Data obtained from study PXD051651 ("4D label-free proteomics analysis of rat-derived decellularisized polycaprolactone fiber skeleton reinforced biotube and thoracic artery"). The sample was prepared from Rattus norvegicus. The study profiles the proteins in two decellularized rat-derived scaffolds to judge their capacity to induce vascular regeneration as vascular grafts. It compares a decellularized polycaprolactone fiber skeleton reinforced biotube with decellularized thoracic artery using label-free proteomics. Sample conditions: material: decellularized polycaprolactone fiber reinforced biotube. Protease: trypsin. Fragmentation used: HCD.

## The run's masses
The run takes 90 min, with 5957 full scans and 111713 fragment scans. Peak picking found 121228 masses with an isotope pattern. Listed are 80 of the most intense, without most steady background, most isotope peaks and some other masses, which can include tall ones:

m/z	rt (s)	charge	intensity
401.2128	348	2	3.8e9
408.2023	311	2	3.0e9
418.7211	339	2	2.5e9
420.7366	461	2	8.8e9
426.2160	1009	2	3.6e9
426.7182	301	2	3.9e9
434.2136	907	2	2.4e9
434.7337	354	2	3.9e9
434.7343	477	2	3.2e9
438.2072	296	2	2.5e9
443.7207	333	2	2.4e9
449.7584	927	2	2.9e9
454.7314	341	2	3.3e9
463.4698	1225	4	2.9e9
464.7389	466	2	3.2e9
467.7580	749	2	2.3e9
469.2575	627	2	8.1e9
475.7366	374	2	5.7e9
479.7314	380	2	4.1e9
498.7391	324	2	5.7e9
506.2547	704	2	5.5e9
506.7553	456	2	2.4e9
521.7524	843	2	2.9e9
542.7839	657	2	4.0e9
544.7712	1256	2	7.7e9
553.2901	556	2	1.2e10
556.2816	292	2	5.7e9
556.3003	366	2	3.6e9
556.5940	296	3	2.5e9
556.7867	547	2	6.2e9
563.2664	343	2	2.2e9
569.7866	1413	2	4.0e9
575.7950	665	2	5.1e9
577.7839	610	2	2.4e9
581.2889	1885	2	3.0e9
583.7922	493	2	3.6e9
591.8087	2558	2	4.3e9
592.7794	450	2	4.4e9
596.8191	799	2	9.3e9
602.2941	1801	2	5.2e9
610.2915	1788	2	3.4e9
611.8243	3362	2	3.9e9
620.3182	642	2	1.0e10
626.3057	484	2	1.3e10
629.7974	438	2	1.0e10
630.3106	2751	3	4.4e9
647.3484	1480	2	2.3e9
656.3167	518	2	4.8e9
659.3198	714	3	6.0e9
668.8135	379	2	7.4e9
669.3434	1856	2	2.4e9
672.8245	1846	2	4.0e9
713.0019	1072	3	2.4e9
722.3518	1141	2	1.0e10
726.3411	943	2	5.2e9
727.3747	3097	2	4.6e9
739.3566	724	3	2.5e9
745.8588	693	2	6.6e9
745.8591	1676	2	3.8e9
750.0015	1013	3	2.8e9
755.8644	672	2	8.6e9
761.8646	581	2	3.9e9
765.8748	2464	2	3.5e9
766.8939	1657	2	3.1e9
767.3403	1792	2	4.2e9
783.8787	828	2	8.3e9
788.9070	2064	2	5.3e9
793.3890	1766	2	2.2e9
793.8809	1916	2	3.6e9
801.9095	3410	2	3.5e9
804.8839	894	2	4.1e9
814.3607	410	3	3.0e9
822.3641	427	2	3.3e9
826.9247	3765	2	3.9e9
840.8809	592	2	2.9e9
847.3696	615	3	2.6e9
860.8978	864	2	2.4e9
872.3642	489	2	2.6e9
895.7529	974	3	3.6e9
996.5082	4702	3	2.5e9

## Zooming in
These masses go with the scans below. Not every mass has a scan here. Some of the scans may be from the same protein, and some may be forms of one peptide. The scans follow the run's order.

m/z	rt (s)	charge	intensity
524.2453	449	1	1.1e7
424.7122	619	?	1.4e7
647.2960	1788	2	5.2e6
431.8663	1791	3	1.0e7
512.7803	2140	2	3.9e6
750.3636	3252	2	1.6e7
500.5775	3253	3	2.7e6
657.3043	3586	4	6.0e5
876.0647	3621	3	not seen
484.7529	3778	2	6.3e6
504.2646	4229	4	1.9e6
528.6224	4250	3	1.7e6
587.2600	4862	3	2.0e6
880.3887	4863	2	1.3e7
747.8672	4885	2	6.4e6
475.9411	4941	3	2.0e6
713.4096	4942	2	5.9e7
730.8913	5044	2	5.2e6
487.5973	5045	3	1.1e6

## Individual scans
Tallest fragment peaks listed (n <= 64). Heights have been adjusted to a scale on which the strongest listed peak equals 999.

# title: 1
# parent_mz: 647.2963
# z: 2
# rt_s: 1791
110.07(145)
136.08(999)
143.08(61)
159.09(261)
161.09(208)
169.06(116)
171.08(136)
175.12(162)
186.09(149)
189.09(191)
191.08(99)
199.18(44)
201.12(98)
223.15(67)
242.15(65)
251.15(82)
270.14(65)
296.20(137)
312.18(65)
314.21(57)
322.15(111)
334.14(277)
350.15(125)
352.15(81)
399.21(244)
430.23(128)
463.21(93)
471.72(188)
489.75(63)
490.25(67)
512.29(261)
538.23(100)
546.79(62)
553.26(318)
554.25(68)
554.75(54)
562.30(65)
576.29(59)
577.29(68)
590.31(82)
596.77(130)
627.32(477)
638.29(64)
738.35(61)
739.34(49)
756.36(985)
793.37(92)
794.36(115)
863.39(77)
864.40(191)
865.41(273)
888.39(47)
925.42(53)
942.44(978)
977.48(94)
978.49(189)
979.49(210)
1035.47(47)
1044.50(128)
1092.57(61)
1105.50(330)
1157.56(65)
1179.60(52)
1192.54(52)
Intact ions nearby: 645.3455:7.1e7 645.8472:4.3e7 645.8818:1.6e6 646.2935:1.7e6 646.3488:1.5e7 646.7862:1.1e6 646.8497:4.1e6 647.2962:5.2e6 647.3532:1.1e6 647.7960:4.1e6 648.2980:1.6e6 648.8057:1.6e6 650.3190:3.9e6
Identified fragments: 175.12 y1 | 312.18 y2 | 399.21 y3 | 512.29 y4 | 627.32 y5 | 756.36 y6 | 942.44 y7 | 471.72 y7^2 | 1105.50 y8 | 553.26 y8^2 | 1192.54 y9 | 596.77 y9^2 | 189.09 b2 | 352.15 b3 | 538.23 b4 | 738.35 y6-H2O | 925.42 y7-NH3 | 463.21 y7-NH3^2 | 171.08 b2-H2O | 334.14 b3-H2O | 161.09 a2 | 638.29 parent-H2O^2 | 201.12 internal-IS | 322.15 internal-YW-CO | 350.15 internal-YW | 110.07 imm(H) | 136.08 imm(Y) | 159.09 imm(W)
Candidate: TSYWEDISHR, probability 0.99
Protein: Myoferlin (Myof, A0ABK0LPZ8)

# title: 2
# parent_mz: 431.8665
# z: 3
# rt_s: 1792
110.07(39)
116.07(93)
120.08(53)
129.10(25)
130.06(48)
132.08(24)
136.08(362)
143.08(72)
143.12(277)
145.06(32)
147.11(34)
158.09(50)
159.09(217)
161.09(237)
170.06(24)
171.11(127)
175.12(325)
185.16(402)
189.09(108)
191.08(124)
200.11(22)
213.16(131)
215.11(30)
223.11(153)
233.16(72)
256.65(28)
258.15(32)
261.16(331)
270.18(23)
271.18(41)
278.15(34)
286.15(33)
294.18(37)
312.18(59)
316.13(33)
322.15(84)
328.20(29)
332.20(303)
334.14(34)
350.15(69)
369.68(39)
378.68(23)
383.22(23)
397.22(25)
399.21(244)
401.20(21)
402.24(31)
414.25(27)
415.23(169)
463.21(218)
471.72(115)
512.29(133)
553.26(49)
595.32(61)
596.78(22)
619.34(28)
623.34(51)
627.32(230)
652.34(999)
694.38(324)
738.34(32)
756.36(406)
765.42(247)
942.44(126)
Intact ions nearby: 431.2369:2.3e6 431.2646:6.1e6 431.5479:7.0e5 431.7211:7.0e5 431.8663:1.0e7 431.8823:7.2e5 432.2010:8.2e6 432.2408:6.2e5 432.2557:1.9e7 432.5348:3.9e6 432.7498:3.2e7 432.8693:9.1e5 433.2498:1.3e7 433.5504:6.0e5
Same neutral mass as scan 1, at another charge and at about the same time. The peaks in common include that scan's y3, y4, y5, y6, y7, y7^2, y8^2 and y9^2.
Identified fragments: 175.12 y1 | 312.18 y2 | 399.21 y3 | 200.11 y3^2 | 512.29 y4 | 256.65 y4^2 | 627.32 y5 | 756.36 y6 | 378.68 y6^2 | 942.44 y7 | 471.72 y7^2 | 553.26 y8^2 | 596.78 y9^2 | 189.09 b2 | 158.09 y1-NH3 | 369.68 y6-H2O^2 | 463.21 y7-NH3^2 | 334.14 b3-H2O | 161.09 a2 | 110.07 imm(H) | 136.08 imm(Y) | 159.09 imm(W)
Candidate: TSYWEDISHR, probability 0.99
Protein: Myoferlin (Myof, A0ABK0LPZ8)

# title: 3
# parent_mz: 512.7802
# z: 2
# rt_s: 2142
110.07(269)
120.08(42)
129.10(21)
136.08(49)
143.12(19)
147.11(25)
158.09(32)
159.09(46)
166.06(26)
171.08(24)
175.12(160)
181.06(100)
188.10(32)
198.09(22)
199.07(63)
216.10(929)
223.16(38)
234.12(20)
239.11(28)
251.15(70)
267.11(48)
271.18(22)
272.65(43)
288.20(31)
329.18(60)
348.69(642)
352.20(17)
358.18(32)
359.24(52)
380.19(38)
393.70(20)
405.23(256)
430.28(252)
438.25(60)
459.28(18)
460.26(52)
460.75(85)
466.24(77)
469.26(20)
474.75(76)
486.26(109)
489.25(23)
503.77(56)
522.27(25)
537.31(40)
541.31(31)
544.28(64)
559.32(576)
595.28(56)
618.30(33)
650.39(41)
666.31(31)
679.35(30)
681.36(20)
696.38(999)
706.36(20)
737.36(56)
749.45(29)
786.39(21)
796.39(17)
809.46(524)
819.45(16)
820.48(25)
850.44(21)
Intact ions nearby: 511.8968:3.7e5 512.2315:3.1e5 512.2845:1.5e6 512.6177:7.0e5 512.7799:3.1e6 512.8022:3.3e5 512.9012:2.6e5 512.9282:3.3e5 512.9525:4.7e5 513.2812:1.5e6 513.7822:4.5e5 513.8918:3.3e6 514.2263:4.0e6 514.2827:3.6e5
Identified fragments: 175.12 y1 | 288.20 y2 | 359.24 y3 | 430.28 y4 | 559.32 y5 | 696.38 y6 | 348.69 y6^2 | 809.46 y7 | 405.23 y7^2 | 469.26 y8^2 | 216.10 b2 | 329.18 b3 | 466.24 b4 | 595.28 b5 | 666.31 b6 | 737.36 b7 | 850.44 b8 | 158.09 y1-NH3 | 271.18 y2-NH3 | 541.31 y5-H2O | 679.35 y6-NH3 | 460.26 y8-H2O^2 | 460.75 y8-NH3^2 | 198.09 b2-H2O | 199.07 b2-NH3 | 188.10 a2 | 438.25 a4 | 503.77 parent-H2O^2 | 223.16 internal-IH-CO | 239.11 internal-HE-CO | 251.15 internal-IH | 267.11 internal-HE | 380.19 internal-IHE | 110.07 imm(H)
Candidate: SQIHEAALR, probability 0.99
Protein: Myoferlin (Myof, A0ABK0LPZ8)

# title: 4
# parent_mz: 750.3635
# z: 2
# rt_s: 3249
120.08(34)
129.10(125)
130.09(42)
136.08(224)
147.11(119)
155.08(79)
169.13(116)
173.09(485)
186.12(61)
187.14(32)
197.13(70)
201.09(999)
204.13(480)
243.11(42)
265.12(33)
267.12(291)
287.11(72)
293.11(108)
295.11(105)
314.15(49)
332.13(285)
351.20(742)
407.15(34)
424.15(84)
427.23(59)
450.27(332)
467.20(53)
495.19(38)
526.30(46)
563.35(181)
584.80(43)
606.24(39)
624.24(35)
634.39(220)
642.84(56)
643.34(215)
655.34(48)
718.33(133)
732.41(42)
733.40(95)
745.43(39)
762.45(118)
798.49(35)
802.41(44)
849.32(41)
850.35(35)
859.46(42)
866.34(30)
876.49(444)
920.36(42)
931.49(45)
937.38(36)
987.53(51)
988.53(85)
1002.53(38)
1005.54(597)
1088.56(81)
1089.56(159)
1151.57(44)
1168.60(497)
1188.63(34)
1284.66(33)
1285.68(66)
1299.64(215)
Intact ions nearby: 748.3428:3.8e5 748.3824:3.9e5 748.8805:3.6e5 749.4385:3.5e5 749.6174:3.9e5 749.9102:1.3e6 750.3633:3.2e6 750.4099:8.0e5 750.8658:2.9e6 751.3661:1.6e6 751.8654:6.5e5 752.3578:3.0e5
Identified fragments: 147.11 y1 | 204.13 y2 | 351.20 y3 | 450.27 y4 | 563.35 y5 | 634.39 y6 | 762.45 y7 | 876.49 y8 | 1005.54 y9 | 1168.60 y10 | 584.80 y10^2 | 1299.64 y11 | 201.09 b2 | 332.13 b3 | 495.19 b4 | 624.24 b5 | 866.34 b7 | 937.38 b8 | 129.10 y1-H2O | 130.09 y1-NH3 | 186.12 y2-H2O | 745.43 y7-NH3 | 859.46 y8-NH3 | 987.53 y9-H2O | 1151.57 y10-NH3 | 173.09 a2 | 467.20 a4 | 243.11 internal-NQ | 265.12 internal-YE-CO | 267.12 internal-MY-CO | 293.11 internal-YE | 295.11 internal-MY | 314.15 internal-NQA | 407.15 internal-YEN | 424.15 internal-EMY | 427.23 internal-NQAL | 120.08 imm(F) | 136.08 imm(Y)
Candidate: AEMYENQALVFGK, probability 0.99
Protein: Myoferlin (Myof, A0ABK0LPZ8)

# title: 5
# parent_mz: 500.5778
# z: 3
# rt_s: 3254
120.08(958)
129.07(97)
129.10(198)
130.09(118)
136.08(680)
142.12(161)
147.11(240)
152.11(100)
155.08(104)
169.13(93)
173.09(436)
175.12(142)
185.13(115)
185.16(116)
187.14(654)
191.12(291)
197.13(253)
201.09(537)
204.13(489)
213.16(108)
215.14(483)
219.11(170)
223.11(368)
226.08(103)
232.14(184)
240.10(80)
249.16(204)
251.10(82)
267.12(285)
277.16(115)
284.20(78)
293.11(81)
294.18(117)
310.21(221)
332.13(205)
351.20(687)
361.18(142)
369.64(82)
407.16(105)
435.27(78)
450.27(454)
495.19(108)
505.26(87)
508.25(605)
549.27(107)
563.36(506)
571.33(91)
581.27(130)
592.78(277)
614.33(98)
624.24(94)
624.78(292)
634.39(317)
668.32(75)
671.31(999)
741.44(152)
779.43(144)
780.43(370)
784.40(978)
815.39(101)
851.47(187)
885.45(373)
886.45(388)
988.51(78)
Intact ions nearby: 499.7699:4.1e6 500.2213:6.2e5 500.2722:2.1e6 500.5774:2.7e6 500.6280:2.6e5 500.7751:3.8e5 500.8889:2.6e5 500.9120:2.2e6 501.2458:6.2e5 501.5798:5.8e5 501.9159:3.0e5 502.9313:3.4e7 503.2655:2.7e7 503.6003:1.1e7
Same neutral mass as scan 4, at another charge and at about the same time. The peaks in common include that scan's b4, b5, y1, y2, y3, y4, y5 and y6.
Identified fragments: 147.11 y1 | 204.13 y2 | 351.20 y3 | 450.27 y4 | 563.36 y5 | 634.39 y6 | 201.09 b2 | 332.13 b3 | 495.19 b4 | 624.24 b5 | 129.10 y1-H2O | 130.09 y1-NH3 | 988.51 y9-NH3 | 173.09 a2 | 284.20 internal-ALV | 407.16 internal-YEN | 120.08 imm(F) | 136.08 imm(Y)
Candidate: AEMYENQALVFGK, probability 0.99
Protein: Myoferlin (Myof, A0ABK0LPZ8)

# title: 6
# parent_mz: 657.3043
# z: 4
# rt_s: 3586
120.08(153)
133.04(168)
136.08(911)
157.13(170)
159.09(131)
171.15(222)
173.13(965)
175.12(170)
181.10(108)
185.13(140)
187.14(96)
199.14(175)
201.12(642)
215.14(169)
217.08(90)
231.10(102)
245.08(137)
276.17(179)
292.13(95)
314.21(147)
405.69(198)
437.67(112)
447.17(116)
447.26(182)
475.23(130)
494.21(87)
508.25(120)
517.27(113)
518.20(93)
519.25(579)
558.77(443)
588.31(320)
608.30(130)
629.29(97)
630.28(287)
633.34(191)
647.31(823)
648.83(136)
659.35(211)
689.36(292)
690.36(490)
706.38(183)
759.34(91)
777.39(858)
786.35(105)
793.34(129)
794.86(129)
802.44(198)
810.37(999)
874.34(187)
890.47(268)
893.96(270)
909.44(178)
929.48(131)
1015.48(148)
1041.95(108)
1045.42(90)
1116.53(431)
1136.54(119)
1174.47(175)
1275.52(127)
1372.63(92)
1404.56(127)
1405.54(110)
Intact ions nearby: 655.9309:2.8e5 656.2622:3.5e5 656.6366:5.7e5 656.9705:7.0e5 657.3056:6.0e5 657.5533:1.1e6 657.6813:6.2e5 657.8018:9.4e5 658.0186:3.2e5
Identified fragments: 175.12 y1 | 276.17 y2 | 519.25 y4 | 647.31 y5 | 810.37 y6 | 405.69 y6^2 | 909.44 y7 | 1041.95 y18^2 | 201.12 b2 | 314.21 b3 | 1372.63 b13 | 794.86 b15^2 | 630.28 y5-NH3 | 793.34 y6-NH3 | 173.13 a2 | 187.14 internal-LT-CO | 215.14 internal-LT | 217.08 internal-TD | 231.10 internal-TE | 245.08 internal-DE | 292.13 internal-YQ | 120.08 imm(F) | 136.08 imm(Y)
Candidate: SLLTEADAGHTEFTDEVYQNETR, probability 0.99
Protein: Myoferlin (Myof, A0ABK0LPZ8)

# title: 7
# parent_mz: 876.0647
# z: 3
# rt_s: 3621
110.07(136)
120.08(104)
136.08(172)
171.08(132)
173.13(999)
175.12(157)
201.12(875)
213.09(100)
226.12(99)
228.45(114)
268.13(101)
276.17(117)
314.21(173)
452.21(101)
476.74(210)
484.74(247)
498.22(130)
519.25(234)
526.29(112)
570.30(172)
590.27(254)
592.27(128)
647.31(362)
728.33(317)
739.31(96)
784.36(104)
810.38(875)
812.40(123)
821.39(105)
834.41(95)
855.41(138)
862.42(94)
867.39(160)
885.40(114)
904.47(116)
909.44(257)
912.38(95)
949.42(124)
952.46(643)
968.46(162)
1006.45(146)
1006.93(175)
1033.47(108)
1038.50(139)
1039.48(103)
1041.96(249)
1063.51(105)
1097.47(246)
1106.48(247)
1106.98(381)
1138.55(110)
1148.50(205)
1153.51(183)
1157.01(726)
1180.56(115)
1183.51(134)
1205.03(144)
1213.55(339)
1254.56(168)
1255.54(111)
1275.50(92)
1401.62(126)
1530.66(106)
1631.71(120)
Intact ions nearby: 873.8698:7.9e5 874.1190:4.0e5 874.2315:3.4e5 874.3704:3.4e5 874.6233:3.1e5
Same neutral mass as scan 6, in a different charge state. The peaks in common include that scan's b3, y1, y2, y4, y5, y6, y7 and y18^2.
Identified fragments: 175.12 y1 | 276.17 y2 | 519.25 y4 | 647.31 y5 | 810.38 y6 | 909.44 y7 | 1038.50 y8 | 1153.51 y9 | 1254.56 y10 | 1401.62 y11 | 1530.66 y12 | 1631.71 y13 | 1006.45 y17^2 | 1041.96 y18^2 | 1106.48 y19^2 | 1157.01 y20^2 | 1213.55 y21^2 | 201.12 b2 | 314.21 b3 | 1097.47 y19-H2O^2 | 1148.50 y20-NH3^2 | 1205.03 y21-NH3^2 | 526.29 b5-H2O | 728.33 b14-H2O^2 | 173.13 a2 | 110.07 imm(H) | 120.08 imm(F) | 136.08 imm(Y) | 1106.98 y19^2+i
Candidate: SLLTEADAGHTEFTDEVYQNETR, probability 0.99
Protein: Myoferlin (Myof, A0ABK0LPZ8)

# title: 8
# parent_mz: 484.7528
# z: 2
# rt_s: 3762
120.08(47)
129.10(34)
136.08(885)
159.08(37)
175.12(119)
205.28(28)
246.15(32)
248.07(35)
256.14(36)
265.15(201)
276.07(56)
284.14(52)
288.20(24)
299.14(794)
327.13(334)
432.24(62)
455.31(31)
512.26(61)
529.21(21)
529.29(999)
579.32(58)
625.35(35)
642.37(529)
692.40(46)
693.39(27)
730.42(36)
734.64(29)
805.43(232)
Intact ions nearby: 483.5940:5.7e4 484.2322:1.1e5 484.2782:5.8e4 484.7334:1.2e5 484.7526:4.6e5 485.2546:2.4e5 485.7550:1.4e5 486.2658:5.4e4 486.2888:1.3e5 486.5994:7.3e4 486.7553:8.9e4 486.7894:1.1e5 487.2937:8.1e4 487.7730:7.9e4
Identified fragments: 175.12 y1 | 246.15 y2 | 432.24 y3 | 529.29 y4 | 265.15 y4^2 | 642.37 y5 | 805.43 y6 | 327.13 b2 | 512.26 y4-NH3 | 625.35 y5-NH3 | 299.14 a2 | 256.14 internal-PW-CO | 284.14 internal-PW | 136.08 imm(Y)
Candidate: YYLPWAR, probability 0.99
Protein: Myoferlin (Myof, A0ABK0LPZ8)

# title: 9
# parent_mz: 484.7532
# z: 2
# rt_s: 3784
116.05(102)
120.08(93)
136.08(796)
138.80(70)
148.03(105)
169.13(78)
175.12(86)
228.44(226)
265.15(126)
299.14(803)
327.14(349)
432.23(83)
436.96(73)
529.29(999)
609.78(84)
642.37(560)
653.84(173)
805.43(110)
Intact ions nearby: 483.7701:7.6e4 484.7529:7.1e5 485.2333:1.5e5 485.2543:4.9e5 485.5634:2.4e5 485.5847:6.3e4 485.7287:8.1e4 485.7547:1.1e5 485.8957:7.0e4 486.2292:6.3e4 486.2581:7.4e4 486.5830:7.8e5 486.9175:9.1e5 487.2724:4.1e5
The same precursor as scan 8 and at about the same time. The peaks in common include that scan's b2, y1, y3, y4, y4^2, y5 and y6.
Identified fragments: 175.12 y1 | 432.23 y3 | 529.29 y4 | 265.15 y4^2 | 642.37 y5 | 805.43 y6 | 327.14 b2 | 299.14 a2 | 136.08 imm(Y)
Candidate: YYLPWAR, probability 0.99
Protein: Myoferlin (Myof, A0ABK0LPZ8)

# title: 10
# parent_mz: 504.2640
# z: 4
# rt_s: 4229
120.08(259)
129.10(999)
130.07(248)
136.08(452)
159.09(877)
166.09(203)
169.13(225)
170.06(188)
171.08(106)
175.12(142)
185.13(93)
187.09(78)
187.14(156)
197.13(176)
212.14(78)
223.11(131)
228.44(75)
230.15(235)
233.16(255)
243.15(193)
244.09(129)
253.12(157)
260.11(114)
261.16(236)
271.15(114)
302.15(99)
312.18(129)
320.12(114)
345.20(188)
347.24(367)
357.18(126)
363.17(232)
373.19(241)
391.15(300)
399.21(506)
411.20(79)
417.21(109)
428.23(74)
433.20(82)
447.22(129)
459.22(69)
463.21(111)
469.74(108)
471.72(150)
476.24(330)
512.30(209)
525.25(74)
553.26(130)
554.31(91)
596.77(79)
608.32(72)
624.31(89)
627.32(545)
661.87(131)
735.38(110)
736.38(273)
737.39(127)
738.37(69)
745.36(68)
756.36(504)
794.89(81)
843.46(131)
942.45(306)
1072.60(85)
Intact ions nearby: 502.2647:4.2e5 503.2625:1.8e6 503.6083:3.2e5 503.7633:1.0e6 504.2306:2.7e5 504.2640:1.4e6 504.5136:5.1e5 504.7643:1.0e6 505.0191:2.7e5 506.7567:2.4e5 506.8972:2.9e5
Identified fragments: 175.12 y1 | 312.18 y2 | 399.21 y3 | 512.30 y4 | 627.32 y5 | 756.36 y6 | 942.45 y7 | 471.72 y7^2 | 553.26 y8^2 | 596.77 y9^2 | 745.36 y12^2 | 794.89 y13^2 | 230.15 b2 | 1072.60 b10 | 463.21 y7-NH3^2 | 212.14 b2-H2O | 136.08 imm(Y) | 159.09 imm(W)
Candidate: TKPVVT(-h2o)LTSYWEDISHR, probability 0.40; TKPVVTLT(-h2o)SYWEDISHR, probability 0.40; none of these, probability 0.20
The doubt is over which residue is modified.
Protein: Myoferlin (Myof, A0ABK0LPZ8)

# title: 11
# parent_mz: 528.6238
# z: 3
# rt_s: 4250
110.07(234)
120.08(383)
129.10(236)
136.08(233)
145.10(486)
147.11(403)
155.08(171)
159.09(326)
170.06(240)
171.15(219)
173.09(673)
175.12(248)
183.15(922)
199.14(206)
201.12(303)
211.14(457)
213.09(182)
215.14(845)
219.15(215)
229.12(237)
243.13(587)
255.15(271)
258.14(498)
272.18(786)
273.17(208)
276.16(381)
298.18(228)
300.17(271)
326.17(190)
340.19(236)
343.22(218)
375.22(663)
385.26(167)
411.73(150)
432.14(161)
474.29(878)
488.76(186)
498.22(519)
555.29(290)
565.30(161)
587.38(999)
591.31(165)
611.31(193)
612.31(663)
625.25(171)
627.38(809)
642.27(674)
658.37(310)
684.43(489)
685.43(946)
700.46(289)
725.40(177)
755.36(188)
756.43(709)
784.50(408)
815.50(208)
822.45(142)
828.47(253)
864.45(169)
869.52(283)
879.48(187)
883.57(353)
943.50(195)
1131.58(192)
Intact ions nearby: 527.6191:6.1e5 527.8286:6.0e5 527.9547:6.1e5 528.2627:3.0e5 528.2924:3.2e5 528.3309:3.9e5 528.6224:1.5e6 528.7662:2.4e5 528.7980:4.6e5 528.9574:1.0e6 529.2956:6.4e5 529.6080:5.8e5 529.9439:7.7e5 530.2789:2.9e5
Identified fragments: 147.11 y1 | 276.16 y2 | 375.22 y3 | 474.29 y4 | 587.38 y5 | 700.46 y6 | 815.50 y7 | 1131.58 y10 | 243.13 b2 | 340.19 b3 | 129.10 y1-H2O | 258.14 y2-H2O | 215.14 a2 | 298.18 internal-PIS | 432.14 internal-SNDD | 642.27 internal-PISNDD
Candidate: LEPISNDDLLVVEK, probability 0.99
Protein: Myoferlin (Myof, A0ABK0LPZ8)
Likely co-fragmented peptide: LDGLC(cam)IPLR, charge 2, m/z 528.80; its peaks: 175.12 y1 | 229.12 b2 | 385.26 y3 | 658.37 y5 | 828.47 y7 | 943.50 y8

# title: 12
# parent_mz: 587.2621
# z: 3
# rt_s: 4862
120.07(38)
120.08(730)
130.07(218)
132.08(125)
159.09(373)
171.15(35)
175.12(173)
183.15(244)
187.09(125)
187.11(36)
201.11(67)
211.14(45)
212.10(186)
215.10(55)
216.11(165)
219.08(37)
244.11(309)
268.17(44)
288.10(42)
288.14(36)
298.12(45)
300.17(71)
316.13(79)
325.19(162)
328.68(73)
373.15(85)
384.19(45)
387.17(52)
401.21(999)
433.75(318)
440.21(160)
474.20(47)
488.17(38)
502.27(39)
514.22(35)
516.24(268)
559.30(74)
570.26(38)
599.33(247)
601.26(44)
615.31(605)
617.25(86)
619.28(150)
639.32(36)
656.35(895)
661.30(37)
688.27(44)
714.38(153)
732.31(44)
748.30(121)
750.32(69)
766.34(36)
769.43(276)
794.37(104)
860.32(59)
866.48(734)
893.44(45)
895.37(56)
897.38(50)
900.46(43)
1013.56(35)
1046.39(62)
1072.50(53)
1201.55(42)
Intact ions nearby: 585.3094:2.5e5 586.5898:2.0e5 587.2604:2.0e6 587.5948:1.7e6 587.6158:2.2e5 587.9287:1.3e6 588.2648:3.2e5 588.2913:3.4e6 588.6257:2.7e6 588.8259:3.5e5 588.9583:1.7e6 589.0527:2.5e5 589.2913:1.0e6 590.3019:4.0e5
Identified fragments: 175.12 y1 | 401.21 y3 | 201.11 y3^2 | 516.24 y4 | 615.31 y5 | 714.38 y6 | 900.46 y7 | 1072.50 y9 | 1201.55 y10 | 244.11 b2 | 373.15 b3 | 688.27 b5 | 860.32 b7 | 1046.39 b8 | 384.19 y3-NH3 | 750.32 y12-NH3^2 | 216.11 a2 | 159.09 imm(W)
Candidate: GWEWEGDWVVDPER, probability 0.99
Protein: Myoferlin (Myof, A0ABK0LPZ8)

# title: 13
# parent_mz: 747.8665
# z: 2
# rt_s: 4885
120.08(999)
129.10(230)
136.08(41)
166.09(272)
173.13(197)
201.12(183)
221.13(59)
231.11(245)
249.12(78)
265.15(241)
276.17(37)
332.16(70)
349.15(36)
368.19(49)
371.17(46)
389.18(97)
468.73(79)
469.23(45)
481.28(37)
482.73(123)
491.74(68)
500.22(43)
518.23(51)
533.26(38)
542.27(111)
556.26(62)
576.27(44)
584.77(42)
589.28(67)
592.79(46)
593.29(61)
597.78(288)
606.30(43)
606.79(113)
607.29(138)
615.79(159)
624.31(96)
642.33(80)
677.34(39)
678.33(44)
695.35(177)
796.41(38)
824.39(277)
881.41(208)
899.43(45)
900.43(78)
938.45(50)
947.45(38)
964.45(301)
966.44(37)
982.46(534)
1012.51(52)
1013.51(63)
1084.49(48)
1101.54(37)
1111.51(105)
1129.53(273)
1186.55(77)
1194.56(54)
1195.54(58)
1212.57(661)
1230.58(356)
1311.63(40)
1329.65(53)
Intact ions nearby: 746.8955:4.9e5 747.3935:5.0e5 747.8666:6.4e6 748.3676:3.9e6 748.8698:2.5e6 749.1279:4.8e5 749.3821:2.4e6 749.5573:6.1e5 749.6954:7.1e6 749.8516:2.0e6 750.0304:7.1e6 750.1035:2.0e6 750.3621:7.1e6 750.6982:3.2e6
Identified fragments: 166.09 y1 | 265.15 y2 | 276.17 b2 | 624.31 b5 | 695.35 b6 | 824.39 b7 | 881.41 b8 | 982.46 b9 | 491.74 b9^2 | 1129.53 b10 | 1230.58 b11 | 615.79 b11^2 | 1329.65 b12 | 606.30 b5-H2O | 607.29 b5-NH3 | 677.34 b6-H2O | 678.33 b6-NH3 | 964.45 b9-H2O | 482.73 b9-H2O^2 | 1111.51 b10-H2O | 556.26 b10-H2O^2 | 1212.57 b11-H2O | 606.79 b11-H2O^2 | 1311.63 b12-H2O | 1101.54 a10 | 173.13 internal-TV-CO | 201.12 internal-TV | 221.13 internal-TF-CO | 231.11 internal-TF-H2O | 249.12 internal-TF | 349.15 internal-FNS | 120.08 imm(F)
Candidate: KFNSFAEGTFTVF, probability 0.99
Protein: Myoferlin (Myof, A0ABK0LPZ8)

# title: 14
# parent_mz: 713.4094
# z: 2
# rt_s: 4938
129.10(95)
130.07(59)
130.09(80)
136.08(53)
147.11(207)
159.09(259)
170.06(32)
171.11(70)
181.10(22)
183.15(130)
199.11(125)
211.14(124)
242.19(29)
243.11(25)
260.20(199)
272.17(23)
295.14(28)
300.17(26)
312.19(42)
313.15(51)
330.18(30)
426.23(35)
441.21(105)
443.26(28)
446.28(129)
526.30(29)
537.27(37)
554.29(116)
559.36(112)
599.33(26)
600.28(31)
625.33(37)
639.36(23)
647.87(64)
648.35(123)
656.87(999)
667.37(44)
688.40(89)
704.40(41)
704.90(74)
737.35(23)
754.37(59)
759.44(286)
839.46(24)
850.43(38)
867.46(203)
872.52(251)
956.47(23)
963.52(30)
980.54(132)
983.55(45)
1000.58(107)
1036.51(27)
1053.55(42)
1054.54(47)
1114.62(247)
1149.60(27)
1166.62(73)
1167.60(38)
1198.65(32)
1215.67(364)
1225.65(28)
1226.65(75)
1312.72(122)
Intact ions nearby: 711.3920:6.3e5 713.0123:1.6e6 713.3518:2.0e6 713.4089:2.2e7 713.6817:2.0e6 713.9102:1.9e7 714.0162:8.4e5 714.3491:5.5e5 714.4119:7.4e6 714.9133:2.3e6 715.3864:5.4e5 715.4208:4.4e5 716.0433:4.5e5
Identified fragments: 147.11 y1 | 260.20 y2 | 446.28 y3 | 559.36 y4 | 688.40 y5 | 759.44 y6 | 872.52 y7 | 1000.58 y8 | 1114.62 y9 | 1215.67 y10 | 1312.72 y11 | 656.87 y11^2 | 211.14 b2 | 312.19 b3 | 426.23 b4 | 554.29 b5 | 667.37 b6 | 867.46 b8 | 980.54 b9 | 1166.62 b10 | 129.10 y1-H2O | 130.09 y1-NH3 | 242.19 y2-H2O | 983.55 y8-NH3 | 1198.65 y10-NH3 | 599.33 y10-H2O^2 | 647.87 y11-H2O^2 | 648.35 y11-NH3^2 | 537.27 b5-NH3 | 850.43 b8-NH3 | 963.52 b9-NH3 | 183.15 a2 | 526.30 a5 | 704.40 parent-H2O^2 | 704.90 parent-NH3^2 | 171.11 internal-PT-CO | 181.10 internal-PT-H2O | 199.11 internal-PT | 243.11 internal-NQ | 272.17 internal-LW-CO | 295.14 internal-PTN-H2O | 300.17 internal-LW | 313.15 internal-PTN | 441.21 internal-PTNQ | 625.33 internal-PTNQLA | 159.09 imm(W)
Candidate: IPTNQLAELWLK, probability 0.99
Protein: Myoferlin (Myof, A0ABK0LPZ8)

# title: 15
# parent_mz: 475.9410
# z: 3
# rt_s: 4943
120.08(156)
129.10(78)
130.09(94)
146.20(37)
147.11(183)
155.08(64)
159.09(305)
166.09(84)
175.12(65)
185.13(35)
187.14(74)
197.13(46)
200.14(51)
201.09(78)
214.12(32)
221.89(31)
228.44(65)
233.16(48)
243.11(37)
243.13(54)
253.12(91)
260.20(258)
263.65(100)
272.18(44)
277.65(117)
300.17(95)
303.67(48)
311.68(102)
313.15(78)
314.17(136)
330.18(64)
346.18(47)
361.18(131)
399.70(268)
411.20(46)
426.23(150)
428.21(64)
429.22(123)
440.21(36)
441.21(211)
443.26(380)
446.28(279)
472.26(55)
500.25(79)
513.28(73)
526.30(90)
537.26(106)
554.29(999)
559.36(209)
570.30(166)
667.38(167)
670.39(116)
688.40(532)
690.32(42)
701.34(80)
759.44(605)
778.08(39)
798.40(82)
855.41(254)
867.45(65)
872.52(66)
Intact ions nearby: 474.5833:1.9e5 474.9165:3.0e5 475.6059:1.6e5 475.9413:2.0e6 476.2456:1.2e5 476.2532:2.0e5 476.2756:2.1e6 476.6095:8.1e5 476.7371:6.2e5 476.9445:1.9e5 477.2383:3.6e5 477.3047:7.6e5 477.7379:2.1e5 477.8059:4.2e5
Same neutral mass as scan 14, in a different charge state and at about the same time. Recurring here: that scan's b8, y1, y2, y3, y4, y5, y6 and y7.
Identified fragments: 147.11 y1 | 260.20 y2 | 446.28 y3 | 559.36 y4 | 688.40 y5 | 759.44 y6 | 872.52 y7 | 426.23 b4 | 554.29 b5 | 667.38 b6 | 867.45 b8 | 129.10 y1-H2O | 130.09 y1-NH3 | 670.39 y5-H2O | 537.26 b5-NH3 | 185.13 internal-LA | 201.09 internal-AE | 243.11 internal-NQ | 243.13 internal-EL | 272.18 internal-LW-CO | 300.17 internal-LW | 313.15 internal-PTN | 314.17 internal-LAE | 441.21 internal-PTNQ | 500.25 internal-AELW | 159.09 imm(W)
Candidate: IPTNQLAELWLK, probability 0.99
Protein: Myoferlin (Myof, A0ABK0LPZ8)

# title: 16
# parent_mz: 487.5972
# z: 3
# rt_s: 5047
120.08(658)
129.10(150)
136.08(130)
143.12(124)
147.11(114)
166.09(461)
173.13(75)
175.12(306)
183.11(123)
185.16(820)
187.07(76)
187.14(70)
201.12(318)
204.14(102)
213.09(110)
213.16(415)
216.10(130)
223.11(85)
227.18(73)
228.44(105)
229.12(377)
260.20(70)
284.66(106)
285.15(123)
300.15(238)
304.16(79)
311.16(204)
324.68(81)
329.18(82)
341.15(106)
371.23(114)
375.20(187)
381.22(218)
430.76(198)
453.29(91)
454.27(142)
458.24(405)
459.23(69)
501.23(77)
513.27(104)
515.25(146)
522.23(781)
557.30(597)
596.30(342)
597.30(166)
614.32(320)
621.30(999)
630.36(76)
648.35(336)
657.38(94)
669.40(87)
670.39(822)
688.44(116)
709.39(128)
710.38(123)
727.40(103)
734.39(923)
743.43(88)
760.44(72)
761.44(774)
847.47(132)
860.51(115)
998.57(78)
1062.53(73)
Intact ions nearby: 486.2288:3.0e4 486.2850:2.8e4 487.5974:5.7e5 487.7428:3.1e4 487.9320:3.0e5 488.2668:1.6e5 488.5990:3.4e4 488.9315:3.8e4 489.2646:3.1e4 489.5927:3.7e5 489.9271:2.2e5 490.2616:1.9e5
Identified fragments: 175.12 y1 | 304.16 y2 | 375.20 y3 | 522.23 y4 | 621.30 y5 | 311.16 y5^2 | 734.39 y6 | 847.47 y7 | 229.12 b2 | 300.15 b3 | 513.27 b5 | 614.32 b6 | 727.40 b7 | 458.24 y4-CH4SO | 557.30 y5-CH4SO | 670.39 y6-CH4SO | 998.57 y9-CH4SO | 596.30 b6-H2O | 709.39 b7-H2O | 710.38 b7-NH3 | 201.12 a2 | 285.15 internal-AVN | 329.18 internal-NTL
Candidate: LDAVNTLLVM(ox)AER, probability 0.99
Protein: Myoferlin (Myof, A0ABK0LPZ8)

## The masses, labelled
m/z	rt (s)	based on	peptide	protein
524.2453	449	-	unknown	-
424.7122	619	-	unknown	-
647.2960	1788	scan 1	TSYWEDISHR	Myof
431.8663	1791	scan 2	TSYWEDISHR	Myof
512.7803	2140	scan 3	SQIHEAALR	Myof
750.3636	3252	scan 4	AEMYENQALVFGK	Myof
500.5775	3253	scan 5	AEMYENQALVFGK	Myof
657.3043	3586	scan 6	SLLTEADAGHTEFTDEVYQNETR	Myof
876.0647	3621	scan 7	SLLTEADAGHTEFTDEVYQNETR	Myof
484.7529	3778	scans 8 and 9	YYLPWAR	Myof
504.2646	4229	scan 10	TKPVVT(-h2o)LTSYWEDISHR (site uncertain)	Myof
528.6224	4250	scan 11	LEPISNDDLLVVEK	Myof
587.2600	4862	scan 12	GWEWEGDWVVDPER	Myof
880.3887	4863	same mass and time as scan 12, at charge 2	GWEWEGDWVVDPER	Myof
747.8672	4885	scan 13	KFNSFAEGTFTVF	Myof
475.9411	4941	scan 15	IPTNQLAELWLK	Myof
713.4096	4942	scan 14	IPTNQLAELWLK	Myof
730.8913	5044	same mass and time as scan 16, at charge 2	LDAVNTLLVM(ox)AER	Myof
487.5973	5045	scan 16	LDAVNTLLVM(ox)AER	Myof

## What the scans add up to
- Scans 1, 2, 3, 4, 5, 6, 7, 8, 9, 10, 11, 12, 13, 14, 15 and 16: 11 peptides of Myoferlin (Myof, A0ABK0LPZ8). These scans cover residues 554-567, 630-666, 682-693, 731-739, 848-873 and 904-940 of its 2080 residues.